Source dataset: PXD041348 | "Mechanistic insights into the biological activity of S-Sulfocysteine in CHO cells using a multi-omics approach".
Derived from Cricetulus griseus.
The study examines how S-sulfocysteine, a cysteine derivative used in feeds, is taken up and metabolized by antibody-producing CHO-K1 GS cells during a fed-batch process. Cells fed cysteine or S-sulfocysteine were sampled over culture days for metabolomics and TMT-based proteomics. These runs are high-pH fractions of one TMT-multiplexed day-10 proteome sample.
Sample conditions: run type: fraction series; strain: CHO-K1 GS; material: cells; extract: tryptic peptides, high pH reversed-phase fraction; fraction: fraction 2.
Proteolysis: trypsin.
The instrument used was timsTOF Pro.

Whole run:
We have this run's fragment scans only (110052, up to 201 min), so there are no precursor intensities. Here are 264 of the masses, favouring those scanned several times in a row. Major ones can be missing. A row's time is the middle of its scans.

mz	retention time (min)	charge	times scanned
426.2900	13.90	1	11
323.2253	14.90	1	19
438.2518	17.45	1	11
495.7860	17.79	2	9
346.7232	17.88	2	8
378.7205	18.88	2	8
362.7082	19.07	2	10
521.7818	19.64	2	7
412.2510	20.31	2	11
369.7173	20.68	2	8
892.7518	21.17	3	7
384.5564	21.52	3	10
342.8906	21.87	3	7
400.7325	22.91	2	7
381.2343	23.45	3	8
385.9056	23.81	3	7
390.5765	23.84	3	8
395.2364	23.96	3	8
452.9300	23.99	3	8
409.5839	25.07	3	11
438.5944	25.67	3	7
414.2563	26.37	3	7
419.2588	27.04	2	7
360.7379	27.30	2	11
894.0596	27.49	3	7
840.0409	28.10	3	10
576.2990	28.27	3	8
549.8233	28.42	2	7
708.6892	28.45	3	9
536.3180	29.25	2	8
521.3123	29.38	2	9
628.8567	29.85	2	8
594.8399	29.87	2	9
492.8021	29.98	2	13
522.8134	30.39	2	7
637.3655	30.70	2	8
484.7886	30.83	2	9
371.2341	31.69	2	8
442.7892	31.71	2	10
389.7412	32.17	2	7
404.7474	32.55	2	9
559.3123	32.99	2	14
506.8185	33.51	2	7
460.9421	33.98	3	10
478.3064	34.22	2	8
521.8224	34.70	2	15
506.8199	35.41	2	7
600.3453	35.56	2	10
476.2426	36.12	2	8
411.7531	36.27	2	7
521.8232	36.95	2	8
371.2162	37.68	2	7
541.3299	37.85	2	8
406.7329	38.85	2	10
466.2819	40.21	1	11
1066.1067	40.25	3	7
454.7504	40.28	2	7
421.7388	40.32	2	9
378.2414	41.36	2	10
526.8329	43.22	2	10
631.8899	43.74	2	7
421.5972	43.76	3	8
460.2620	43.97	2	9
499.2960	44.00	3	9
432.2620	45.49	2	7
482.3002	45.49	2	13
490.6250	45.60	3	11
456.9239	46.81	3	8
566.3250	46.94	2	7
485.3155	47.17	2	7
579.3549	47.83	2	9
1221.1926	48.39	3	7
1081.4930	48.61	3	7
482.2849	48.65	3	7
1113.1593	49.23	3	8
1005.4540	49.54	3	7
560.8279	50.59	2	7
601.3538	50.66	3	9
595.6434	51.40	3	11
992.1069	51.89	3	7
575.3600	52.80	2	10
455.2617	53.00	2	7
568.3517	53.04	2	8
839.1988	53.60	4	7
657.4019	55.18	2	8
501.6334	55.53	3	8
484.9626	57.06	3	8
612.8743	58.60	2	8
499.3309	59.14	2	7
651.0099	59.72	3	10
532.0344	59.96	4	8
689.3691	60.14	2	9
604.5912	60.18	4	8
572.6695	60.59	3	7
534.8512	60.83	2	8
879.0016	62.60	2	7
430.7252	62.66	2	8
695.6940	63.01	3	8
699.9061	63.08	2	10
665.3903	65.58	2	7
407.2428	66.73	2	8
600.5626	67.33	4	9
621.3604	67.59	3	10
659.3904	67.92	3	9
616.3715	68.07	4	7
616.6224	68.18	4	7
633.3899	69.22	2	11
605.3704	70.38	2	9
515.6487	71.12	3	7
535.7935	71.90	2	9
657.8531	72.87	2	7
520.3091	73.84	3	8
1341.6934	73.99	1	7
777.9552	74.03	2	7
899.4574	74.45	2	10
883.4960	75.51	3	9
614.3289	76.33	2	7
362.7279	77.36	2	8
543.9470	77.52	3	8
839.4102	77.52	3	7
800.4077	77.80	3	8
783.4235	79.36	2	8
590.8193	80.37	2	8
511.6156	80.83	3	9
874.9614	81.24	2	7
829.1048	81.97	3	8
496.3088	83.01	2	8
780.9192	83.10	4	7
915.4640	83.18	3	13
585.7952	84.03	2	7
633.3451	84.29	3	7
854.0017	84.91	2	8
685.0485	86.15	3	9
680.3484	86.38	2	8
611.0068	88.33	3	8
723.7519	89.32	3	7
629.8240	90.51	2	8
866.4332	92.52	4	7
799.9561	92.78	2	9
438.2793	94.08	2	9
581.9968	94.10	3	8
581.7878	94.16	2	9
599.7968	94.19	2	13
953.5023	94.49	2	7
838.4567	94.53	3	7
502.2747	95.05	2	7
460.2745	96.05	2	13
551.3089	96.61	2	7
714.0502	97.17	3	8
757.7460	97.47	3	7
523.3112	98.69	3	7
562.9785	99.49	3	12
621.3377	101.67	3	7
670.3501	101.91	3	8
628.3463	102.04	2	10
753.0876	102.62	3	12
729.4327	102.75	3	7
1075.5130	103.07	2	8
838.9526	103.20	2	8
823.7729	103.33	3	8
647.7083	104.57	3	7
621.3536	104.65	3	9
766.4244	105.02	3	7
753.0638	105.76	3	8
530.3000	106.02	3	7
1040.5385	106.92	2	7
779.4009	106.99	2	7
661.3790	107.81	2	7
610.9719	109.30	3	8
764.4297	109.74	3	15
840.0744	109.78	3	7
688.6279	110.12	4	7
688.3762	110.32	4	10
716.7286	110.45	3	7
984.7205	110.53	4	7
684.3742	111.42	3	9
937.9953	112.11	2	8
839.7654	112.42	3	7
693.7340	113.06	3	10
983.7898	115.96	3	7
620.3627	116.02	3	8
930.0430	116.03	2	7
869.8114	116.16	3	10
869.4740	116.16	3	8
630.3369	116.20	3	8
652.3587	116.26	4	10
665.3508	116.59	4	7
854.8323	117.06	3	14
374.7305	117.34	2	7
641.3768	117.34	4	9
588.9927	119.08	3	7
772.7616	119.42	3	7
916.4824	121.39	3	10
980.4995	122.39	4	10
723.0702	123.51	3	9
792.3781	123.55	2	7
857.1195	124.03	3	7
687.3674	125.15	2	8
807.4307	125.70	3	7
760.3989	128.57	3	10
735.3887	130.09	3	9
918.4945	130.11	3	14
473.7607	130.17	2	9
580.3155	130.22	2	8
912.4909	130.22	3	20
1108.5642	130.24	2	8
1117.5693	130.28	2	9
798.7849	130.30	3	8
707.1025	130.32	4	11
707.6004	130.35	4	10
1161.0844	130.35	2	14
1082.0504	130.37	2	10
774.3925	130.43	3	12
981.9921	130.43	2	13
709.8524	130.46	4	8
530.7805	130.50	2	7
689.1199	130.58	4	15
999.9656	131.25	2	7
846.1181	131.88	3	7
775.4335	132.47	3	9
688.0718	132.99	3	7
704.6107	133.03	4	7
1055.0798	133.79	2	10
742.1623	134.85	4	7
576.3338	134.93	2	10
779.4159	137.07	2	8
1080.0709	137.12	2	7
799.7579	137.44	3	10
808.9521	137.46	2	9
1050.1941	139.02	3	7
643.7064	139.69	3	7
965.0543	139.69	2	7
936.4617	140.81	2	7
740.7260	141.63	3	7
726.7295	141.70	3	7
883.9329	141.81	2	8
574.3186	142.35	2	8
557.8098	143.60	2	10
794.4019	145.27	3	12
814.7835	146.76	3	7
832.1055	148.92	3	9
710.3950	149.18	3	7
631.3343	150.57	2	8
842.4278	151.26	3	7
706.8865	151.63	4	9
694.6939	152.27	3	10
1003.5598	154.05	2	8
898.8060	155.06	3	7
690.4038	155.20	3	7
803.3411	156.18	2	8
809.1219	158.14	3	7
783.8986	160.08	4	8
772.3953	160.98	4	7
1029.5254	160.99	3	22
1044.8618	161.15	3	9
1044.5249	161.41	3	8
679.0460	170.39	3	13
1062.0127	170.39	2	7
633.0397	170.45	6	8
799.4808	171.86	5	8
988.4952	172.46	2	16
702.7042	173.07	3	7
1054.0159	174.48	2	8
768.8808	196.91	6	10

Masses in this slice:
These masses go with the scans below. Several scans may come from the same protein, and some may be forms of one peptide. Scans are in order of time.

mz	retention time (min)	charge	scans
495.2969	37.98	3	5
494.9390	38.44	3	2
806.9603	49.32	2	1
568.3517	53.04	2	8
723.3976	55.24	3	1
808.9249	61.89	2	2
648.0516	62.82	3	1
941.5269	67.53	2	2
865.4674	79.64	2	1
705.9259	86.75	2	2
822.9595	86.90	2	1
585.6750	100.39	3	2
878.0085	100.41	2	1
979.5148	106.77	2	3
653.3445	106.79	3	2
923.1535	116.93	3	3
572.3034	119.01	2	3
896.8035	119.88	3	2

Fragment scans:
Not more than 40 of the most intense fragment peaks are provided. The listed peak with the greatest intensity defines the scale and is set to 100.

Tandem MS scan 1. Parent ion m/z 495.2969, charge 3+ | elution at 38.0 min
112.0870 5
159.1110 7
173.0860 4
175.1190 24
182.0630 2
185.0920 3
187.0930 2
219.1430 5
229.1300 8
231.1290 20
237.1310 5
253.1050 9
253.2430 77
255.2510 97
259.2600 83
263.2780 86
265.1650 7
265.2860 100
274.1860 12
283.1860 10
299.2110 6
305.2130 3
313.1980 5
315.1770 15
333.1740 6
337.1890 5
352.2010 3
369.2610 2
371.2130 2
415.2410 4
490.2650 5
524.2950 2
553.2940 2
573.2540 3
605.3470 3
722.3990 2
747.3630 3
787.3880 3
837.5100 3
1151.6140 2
Interpretation: [TMTpro]-K[TMTpro]QETDVR
Estimated probability: 0.90
Protein: Microtubule-associated protein 1A (Map1a, A0A9J7G8Z0)
Fragment assignments: 175.12 = y1; 274.19 = y2; 490.27 = y4; 747.36 = y6; 369.26 = b1^2; 112.09 = immonium R-NH3; 305.21 = intact tag

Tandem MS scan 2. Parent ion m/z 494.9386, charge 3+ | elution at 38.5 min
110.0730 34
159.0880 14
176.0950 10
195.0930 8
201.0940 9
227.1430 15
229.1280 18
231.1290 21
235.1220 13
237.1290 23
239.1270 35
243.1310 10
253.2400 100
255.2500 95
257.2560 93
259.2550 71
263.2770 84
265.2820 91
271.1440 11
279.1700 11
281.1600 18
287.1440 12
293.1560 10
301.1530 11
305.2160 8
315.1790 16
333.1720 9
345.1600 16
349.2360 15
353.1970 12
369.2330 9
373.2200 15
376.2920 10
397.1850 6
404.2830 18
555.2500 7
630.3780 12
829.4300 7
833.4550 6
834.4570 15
Interpretation: [TMTpro]-VPEAGQSHTPR
Estimated probability: 0.90
Protein: Microtubule-associated protein 1A (Map1a, A0A9J7G8Z0)
Fragment assignments: 373.22 = y3; 404.28 = b1; 630.38 = b3; 376.29 = a1; 110.07 = immonium H; 305.22 = intact tag

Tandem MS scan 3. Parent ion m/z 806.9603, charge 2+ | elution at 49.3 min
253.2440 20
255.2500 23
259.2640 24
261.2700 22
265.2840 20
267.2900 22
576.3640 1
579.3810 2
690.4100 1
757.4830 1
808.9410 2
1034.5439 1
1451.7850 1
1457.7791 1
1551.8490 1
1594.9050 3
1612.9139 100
Interpretation: [TMTpro]-ATVNSQEQK[TMTpro]
Estimated probability: 0.90
Protein: mitogen-activated protein kinase kinase (Map2k3, A0A8C2N1F2)
Fragment assignments: 579.38 = y2; 576.36 = b3; 690.41 = b4; 1034.54 = b7; 1612.91 = parent

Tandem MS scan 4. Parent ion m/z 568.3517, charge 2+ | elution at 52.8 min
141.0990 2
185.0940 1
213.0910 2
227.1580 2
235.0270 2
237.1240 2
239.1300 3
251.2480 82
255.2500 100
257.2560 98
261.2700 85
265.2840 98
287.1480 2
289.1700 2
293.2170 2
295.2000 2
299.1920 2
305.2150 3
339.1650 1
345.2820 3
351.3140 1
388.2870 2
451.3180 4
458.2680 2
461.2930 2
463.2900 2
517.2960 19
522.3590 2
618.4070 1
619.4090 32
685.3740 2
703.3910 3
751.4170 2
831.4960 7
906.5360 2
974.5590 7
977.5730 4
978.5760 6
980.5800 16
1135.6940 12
Interpretation: unidentified

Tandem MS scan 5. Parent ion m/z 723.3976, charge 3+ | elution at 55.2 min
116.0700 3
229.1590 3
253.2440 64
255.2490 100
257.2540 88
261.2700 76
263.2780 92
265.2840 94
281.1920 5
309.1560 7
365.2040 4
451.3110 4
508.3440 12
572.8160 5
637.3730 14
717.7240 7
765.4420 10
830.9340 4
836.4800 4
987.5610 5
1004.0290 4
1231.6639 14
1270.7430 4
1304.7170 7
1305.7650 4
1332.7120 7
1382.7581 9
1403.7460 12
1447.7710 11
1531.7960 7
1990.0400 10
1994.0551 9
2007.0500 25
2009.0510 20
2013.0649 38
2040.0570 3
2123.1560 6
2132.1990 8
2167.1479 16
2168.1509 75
Interpretation: [TMTpro]-TRAPGVEESTAQEGK[TMTpro]
Estimated probability: 0.90
Protein: Microtubule-associated protein 1A (Map1a, A0A9J7G8Z0)
Fragment assignments: 451.31 = y1; 508.34 = y2; 637.37 = y3; 765.44 = y4; 836.48 = y5; 572.82 = b8^2; 1231.66 = b9; 1332.71 = b10; 1403.75 = b11; 1531.80 = b12; 830.93 = b13^2; 1304.72 = a10; 717.72 = parent-NH3^3

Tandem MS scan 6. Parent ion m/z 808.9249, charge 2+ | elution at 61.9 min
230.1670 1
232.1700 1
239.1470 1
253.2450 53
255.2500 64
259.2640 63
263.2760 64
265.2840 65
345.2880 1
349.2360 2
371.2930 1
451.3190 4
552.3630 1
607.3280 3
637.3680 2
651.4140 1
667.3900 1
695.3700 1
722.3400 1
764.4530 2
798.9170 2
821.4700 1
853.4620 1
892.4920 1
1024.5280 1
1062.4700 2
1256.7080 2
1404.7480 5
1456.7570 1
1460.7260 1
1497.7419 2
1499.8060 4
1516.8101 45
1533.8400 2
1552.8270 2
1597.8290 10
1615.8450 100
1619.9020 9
Interpretation: [TMTpro]-MGNDAGPDTK[TMTpro] selected as M+3
Estimated probability: 0.80
Protein: ATP-dependent RNA helicase (Ddx18, A0A9J7JSD0), if the peptide is right
Fragment assignments: 451.32 = y1; 552.36 = y2; 667.39 = y3; 764.45 = y4; 821.47 = y5; 892.49 = y6; 607.33 = b3; 722.34 = b4; 1062.47 = b8; 798.92 = parent-NH3^2

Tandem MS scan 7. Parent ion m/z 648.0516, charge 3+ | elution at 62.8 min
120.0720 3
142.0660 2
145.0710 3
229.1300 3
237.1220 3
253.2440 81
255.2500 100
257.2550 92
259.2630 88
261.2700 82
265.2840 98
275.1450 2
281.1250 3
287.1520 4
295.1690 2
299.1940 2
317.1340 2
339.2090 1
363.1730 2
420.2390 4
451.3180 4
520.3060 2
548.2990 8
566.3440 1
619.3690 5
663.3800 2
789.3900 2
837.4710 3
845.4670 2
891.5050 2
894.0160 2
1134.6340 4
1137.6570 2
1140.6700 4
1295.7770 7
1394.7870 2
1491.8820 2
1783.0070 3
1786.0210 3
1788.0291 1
Interpretation: [TMTpro]-DQVPAEK[TMTpro]DK[TMTpro]
Estimated probability: 0.90
Protein: Microtubule-associated protein 1A (Map1a, A0A9J7G8Z0)
Fragment assignments: 451.32 = y1; 566.34 = y2; 1295.78 = y6; 420.24 = b1; 548.30 = b2; 520.31 = a2; 619.37 = a3

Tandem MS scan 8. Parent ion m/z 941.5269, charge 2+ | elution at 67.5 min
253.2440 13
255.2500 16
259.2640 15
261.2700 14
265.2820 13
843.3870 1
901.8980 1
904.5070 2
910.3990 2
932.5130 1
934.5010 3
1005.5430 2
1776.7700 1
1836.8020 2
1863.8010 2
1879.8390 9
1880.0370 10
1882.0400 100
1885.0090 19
Interpretation: [TMTpro]-STPSQVTPAEEK[TMTpro]
Estimated probability: 0.60
Protein: Microtubule-associated protein 1A (Map1a, A0A9J7G8Z0), if the peptide is right
Fragment assignments: 904.51 = b6; 1005.54 = b7; 932.51 = parent-H2O^2; 1882.04 = parent

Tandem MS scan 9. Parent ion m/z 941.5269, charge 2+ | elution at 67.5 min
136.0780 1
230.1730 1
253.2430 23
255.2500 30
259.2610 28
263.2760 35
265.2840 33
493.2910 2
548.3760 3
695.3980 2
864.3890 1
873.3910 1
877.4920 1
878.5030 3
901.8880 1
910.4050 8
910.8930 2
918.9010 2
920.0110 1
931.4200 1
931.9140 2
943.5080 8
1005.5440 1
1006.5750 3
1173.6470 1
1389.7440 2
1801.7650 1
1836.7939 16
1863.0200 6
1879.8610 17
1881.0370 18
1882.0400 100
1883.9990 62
Interpretation: [TMTpro]-STPSQVTPAEEK[TMTpro]
Estimated probability: 0.90
Protein: Microtubule-associated protein 1A (Map1a, A0A9J7G8Z0)
Fragment assignments: 877.49 = y5; 1389.74 = y10; 493.29 = b2; 1005.54 = b7; 1173.65 = b9; 1882.04 = parent

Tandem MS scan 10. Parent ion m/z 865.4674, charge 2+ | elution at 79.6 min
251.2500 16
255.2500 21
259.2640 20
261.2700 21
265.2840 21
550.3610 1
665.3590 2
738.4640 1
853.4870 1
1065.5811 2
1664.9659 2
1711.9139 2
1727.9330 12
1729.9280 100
Interpretation: [TMTpro]-C[Carbamidomethyl]LSPDDSTVK[TMTpro]
Estimated probability: 0.90
Protein: Microtubule-associated protein 1A (Map1a, A0A9J7G8Z0)
Fragment assignments: 738.46 = y4; 853.49 = y5; 1065.58 = y7; 665.36 = b3; 1729.93 = parent

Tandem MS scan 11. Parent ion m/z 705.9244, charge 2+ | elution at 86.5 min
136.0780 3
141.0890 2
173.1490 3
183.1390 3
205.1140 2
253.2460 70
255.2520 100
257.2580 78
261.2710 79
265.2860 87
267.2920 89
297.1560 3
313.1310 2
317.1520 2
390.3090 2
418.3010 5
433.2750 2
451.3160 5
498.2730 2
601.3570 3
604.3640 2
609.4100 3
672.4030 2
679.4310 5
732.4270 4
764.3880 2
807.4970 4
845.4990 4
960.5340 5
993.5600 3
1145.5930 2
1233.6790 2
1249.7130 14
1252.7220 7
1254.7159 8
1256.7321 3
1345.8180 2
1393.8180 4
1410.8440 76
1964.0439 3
Interpretation: [TMTpro]-LGEQLDK[TMTpro]
Estimated probability: 0.90
Protein: Microtubule-associated protein 1A (Map1a, A0A9J7G8Z0)
Fragment assignments: 451.32 = y1; 679.43 = y3; 807.50 = y4; 993.56 = y6; 418.30 = b1; 604.36 = b3; 732.43 = b4; 845.50 = b5; 960.53 = b6; 390.31 = a1; 1410.84 = parent

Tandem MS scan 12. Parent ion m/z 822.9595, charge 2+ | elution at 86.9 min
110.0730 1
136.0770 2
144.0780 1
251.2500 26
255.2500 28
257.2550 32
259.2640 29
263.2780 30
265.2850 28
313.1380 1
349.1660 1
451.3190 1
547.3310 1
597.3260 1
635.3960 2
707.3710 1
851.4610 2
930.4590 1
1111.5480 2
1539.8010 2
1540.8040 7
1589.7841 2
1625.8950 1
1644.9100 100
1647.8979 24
Interpretation: [TMTpro]-LEC[Carbamidomethyl]SGELTK[TMTpro]
Estimated probability: 0.90
Protein: Microtubule-associated protein 1A (Map1a, A0A9J7G8Z0)
Fragment assignments: 451.32 = y1; 547.33 = b2; 707.37 = b3; 1644.91 = parent

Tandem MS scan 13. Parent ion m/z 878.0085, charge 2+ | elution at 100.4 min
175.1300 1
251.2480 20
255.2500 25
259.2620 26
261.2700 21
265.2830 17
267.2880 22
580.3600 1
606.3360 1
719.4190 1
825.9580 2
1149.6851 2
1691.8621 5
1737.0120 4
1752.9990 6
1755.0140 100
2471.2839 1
Interpretation: [TMTpro]-VSDIQSQLEK[TMTpro]
Estimated probability: 0.90
Protein: ATP-dependent RNA helicase (Ddx18, A0A9J7JSD0)
Fragment assignments: 580.36 = y2; 1149.69 = y7; 606.34 = b3; 719.42 = b4; 1755.01 = parent

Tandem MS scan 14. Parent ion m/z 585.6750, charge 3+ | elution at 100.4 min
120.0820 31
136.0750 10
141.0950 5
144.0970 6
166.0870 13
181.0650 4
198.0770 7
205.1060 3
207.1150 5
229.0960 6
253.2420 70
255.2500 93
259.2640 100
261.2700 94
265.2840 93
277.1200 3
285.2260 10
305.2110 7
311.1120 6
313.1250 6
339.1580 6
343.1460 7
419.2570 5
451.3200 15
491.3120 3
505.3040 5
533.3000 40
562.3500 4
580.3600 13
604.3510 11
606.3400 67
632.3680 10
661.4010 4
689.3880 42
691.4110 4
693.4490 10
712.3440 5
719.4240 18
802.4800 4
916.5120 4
The same neutral mass as scan 13, at another charge and at about the same time. Recurring here: that scan's b3, b4 and y2.
Interpretation: [TMTpro]-VSDIQSQLEK[TMTpro]
Estimated probability: 0.99
Protein: ATP-dependent RNA helicase (Ddx18, A0A9J7JSD0)
Fragment assignments: 451.32 = y1; 580.36 = y2; 693.45 = y3; 491.31 = b2; 606.34 = b3; 719.42 = b4; 562.35 = y2-H2O; 916.51 = b6-H2O; 305.21 = intact tag

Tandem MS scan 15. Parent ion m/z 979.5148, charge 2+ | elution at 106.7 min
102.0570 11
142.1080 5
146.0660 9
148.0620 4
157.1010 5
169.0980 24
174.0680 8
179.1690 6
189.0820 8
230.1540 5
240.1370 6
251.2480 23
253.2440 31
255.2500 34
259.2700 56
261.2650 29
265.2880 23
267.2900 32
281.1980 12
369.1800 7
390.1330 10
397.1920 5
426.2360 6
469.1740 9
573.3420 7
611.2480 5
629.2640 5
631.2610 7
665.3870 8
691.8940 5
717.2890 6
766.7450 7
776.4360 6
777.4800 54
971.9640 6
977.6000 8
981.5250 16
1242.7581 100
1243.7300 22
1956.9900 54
Interpretation: [Acetyl]-MESPAASPPASLPQTK[TMTpro]
Estimated probability: 0.90
Protein: mitogen-activated protein kinase kinase (Map2k3, A0A8C2N1F2)
Fragment assignments: 777.48 = y4; 977.60 = y6; 573.34 = y8^2; 1242.76 = y9; 665.39 = y10^2; 390.13 = b3; 629.26 = b6; 691.89 = y11-H2O^2; 776.44 = y13-NH3^2; 469.17 = b4-H2O; 611.25 = b6-H2O; 146.07 = a1; 240.14 = int(PAA); 426.24 = int(SLPQ)

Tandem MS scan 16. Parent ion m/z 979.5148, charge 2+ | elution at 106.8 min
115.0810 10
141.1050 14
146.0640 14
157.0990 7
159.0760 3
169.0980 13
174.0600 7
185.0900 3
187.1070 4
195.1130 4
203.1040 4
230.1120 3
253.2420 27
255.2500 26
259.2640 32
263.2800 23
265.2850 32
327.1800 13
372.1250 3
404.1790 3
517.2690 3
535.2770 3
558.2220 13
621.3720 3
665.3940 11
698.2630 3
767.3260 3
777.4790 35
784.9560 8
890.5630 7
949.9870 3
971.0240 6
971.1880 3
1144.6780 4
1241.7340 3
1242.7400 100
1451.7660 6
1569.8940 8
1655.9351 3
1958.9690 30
Same precursor as scan 15 and at about the same time. Recurring here: that scan's y4, y9 and y10^2.
Interpretation: [Acetyl]-MESPAASPPASLPQTK[TMTpro]
Estimated probability: 0.99
Protein: mitogen-activated protein kinase kinase (Map2k3, A0A8C2N1F2)
Fragment assignments: 777.48 = y4; 890.56 = y5; 1242.74 = y9; 665.39 = y10^2; 784.96 = y13^2; 1655.94 = y14; 174.06 = b1; 558.22 = b5; 372.13 = b3-H2O; 146.06 = a1; 159.08 = int(AS); 169.10 = int(PA); 195.11 = int(PP); 230.11 = int(QT)

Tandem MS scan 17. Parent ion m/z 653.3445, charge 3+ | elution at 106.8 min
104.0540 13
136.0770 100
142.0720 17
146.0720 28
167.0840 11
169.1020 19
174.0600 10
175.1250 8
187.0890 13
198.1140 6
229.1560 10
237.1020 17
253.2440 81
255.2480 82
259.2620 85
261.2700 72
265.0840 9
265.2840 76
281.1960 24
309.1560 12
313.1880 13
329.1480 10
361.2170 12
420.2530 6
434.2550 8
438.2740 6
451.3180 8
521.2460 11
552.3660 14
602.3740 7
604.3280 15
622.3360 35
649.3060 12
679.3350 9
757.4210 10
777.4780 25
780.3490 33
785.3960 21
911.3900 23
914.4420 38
Interpretation: [Acetyl]-MESPAASPPASLPQTK[TMTpro]
Estimated probability: 0.90
Protein: mitogen-activated protein kinase kinase (Map2k3, A0A8C2N1F2)
Fragment assignments: 451.32 = y1; 552.37 = y2; 777.48 = y4; 174.06 = b1; 104.05 = immonium M
Another precursor seems to contribute: [TMTpro]-ETSYEMMMQC[Carbamidomethyl]VSR, 3+, precursor 652.63. Ions: 361.22 = y3; 521.25 = y4; 622.34 = b3; 649.31 = y5; 780.35 = y6; 785.40 = b4; 911.39 = y7; 914.44 = b5

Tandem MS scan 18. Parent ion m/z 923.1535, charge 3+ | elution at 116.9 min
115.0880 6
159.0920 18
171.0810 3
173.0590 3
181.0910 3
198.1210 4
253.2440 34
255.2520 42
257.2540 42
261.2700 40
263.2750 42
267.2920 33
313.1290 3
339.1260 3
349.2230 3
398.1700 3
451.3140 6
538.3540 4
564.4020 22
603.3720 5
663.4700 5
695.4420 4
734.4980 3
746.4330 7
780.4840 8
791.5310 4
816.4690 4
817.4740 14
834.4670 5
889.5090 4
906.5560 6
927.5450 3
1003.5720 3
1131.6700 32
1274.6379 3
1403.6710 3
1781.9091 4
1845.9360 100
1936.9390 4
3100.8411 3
Interpretation: [TMTpro]-LQAEAWDSSESQPQDGAVLK[TMTpro]
Estimated probability: 0.99
Protein: ATP-dependent RNA helicase (Ddx18, A0A9J7JSD0)
Fragment assignments: 451.31 = y1; 564.40 = y2; 663.47 = y3; 734.50 = y4; 791.53 = y5; 906.56 = y6; 1131.67 = y8; 746.43 = b4; 817.47 = b5; 1274.64 = b9-H2O; 1403.67 = b10-H2O; 159.09 = immonium W

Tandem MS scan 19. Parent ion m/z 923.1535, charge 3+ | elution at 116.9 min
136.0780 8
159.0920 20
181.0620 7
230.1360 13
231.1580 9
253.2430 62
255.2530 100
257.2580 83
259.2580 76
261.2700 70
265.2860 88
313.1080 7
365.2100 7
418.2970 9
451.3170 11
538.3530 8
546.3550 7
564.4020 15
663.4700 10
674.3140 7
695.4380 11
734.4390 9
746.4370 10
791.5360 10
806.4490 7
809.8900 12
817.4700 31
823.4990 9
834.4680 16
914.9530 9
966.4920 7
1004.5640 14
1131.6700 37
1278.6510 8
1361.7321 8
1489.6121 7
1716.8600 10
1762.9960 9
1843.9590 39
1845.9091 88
The same precursor as scan 18 and at about the same time. Recurring here: scan 18's b4, b5, y1, y2, y3 and y8.
Interpretation: [TMTpro]-LQAEAWDSSESQPQDGAVLK[TMTpro]
Estimated probability: 0.90
Protein: ATP-dependent RNA helicase (Ddx18, A0A9J7JSD0)
Fragment assignments: 451.32 = y1; 564.40 = y2; 663.47 = y3; 1131.67 = y8; 418.30 = b1; 546.36 = b2; 746.44 = b4; 817.47 = b5; 159.09 = immonium W

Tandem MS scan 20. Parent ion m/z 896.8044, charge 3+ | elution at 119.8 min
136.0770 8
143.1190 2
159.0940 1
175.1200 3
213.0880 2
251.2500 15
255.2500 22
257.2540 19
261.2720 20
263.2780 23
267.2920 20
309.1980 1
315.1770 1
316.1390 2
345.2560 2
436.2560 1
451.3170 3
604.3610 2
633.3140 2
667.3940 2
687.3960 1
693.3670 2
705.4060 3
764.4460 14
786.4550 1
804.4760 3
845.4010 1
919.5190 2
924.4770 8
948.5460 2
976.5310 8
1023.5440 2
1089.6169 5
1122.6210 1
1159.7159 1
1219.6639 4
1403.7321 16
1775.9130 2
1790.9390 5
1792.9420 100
Interpretation: [TMTpro]-EVATVDGLEQGYVVC[Carbamidomethyl]PSEK[TMTpro]
Estimated probability: 0.99
Protein: ATP-dependent RNA helicase (Ddx18, A0A9J7JSD0)
Fragment assignments: 451.32 = y1; 667.39 = y3; 764.45 = y4; 924.48 = y5; 1023.54 = y6; 1122.62 = y7; 604.36 = b3; 705.41 = b4; 804.48 = b5; 976.53 = b7; 1089.62 = b8; 1403.73 = b11; 687.40 = b4-H2O; 136.08 = immonium Y

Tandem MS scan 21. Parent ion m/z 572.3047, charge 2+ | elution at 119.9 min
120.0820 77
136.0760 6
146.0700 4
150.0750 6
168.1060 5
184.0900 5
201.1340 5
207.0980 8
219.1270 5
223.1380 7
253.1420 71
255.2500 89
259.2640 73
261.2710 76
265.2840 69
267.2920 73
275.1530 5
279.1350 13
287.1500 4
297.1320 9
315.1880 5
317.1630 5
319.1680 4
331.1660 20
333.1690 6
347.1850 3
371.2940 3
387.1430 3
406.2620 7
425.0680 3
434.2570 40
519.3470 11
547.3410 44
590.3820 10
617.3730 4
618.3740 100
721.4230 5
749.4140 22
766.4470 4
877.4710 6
Interpretation: [TMTpro]-ELAMQTF
Estimated probability: 0.90
Protein: ATP-dependent RNA helicase (Ddx18, A0A9J7JSD0)
Fragment assignments: 434.26 = b1; 547.34 = b2; 618.37 = b3; 749.41 = b4; 877.47 = b5; 406.26 = a1; 519.35 = a2; 590.38 = a3; 721.42 = a4; 120.08 = immonium F

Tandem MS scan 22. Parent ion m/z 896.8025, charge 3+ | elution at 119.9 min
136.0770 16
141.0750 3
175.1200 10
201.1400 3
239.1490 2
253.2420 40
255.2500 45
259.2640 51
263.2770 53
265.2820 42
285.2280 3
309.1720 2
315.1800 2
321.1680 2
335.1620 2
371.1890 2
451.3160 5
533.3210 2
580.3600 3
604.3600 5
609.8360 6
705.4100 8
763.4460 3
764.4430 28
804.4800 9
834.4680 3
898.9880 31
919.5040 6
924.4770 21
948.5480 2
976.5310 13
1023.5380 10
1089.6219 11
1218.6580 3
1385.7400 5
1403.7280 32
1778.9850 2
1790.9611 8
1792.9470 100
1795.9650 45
Same precursor as scan 20 and at about the same time. The peaks in common include that scan's b5, b7, b8, b11, y1, y4, y5 and y6.
Interpretation: [TMTpro]-EVATVDGLEQGYVVC[Carbamidomethyl]PSEK[TMTpro]
Estimated probability: 0.99
Protein: ATP-dependent RNA helicase (Ddx18, A0A9J7JSD0)
Fragment assignments: 451.32 = y1; 580.36 = y2; 764.44 = y4; 924.48 = y5; 1023.54 = y6; 533.32 = b2; 604.36 = b3; 705.41 = b4; 804.48 = b5; 919.50 = b6; 976.53 = b7; 1089.62 = b8; 1218.66 = b9; 1403.73 = b11; 1385.74 = b11-H2O; 371.19 = int(LEQ); 136.08 = immonium Y

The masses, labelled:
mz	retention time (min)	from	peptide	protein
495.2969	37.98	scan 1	[TMTpro]-K[TMTpro]QETDVR	Map1a
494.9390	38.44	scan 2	[TMTpro]-VPEAGQSHTPR	Map1a
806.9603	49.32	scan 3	[TMTpro]-ATVNSQEQK[TMTpro]	Map2k3
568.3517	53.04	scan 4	unknown	-
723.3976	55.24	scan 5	[TMTpro]-TRAPGVEESTAQEGK[TMTpro]	Map1a
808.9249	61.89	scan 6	[TMTpro]-MGNDAGPDTK[TMTpro] selected as M+3 (uncertain)	Ddx18, if the peptide is right
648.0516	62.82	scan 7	[TMTpro]-DQVPAEK[TMTpro]DK[TMTpro]	Map1a
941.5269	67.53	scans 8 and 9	[TMTpro]-STPSQVTPAEEK[TMTpro]	Map1a
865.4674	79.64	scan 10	[TMTpro]-C[Carbamidomethyl]LSPDDSTVK[TMTpro]	Map1a
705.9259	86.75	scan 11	[TMTpro]-LGEQLDK[TMTpro]	Map1a
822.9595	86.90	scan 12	[TMTpro]-LEC[Carbamidomethyl]SGELTK[TMTpro]	Map1a
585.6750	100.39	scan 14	[TMTpro]-VSDIQSQLEK[TMTpro]	Ddx18
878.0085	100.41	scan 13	[TMTpro]-VSDIQSQLEK[TMTpro]	Ddx18
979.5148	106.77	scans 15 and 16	[Acetyl]-MESPAASPPASLPQTK[TMTpro]	Map2k3
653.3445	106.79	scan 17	[Acetyl]-MESPAASPPASLPQTK[TMTpro]	Map2k3
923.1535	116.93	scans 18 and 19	[TMTpro]-LQAEAWDSSESQPQDGAVLK[TMTpro]	Ddx18
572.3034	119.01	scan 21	[TMTpro]-ELAMQTF	Ddx18
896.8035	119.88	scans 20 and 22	[TMTpro]-EVATVDGLEQGYVVC[Carbamidomethyl]PSEK[TMTpro]	Ddx18

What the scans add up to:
- Scans 1, 2, 5, 7, 9, 10, 11 and 12: 8 peptides of Microtubule-associated protein 1A (Map1a, A0A9J7G8Z0). These scans cover residues 1173-1179, 1213-1222, 1618-1624, 1657-1665, 1832-1846, 2144-2154, 2550-2558 and 2861-2872 of its 3015 residues. Scan 8 may belong here too.
- Scans 3, 15, 16 and 17: 2 peptides of mitogen-activated protein kinase kinase (Map2k3, A0A8C2N1F2). These scans cover residues 1-16 and 97-105 of its 352 residues.
- Scans 13, 14, 18, 19, 20, 21 and 22: 4 peptides of ATP-dependent RNA helicase (Ddx18, A0A9J7JSD0). These scans cover residues 27-46, 249-255, 380-398 and 545-554 of its 657 residues. Scan 6 may belong here too.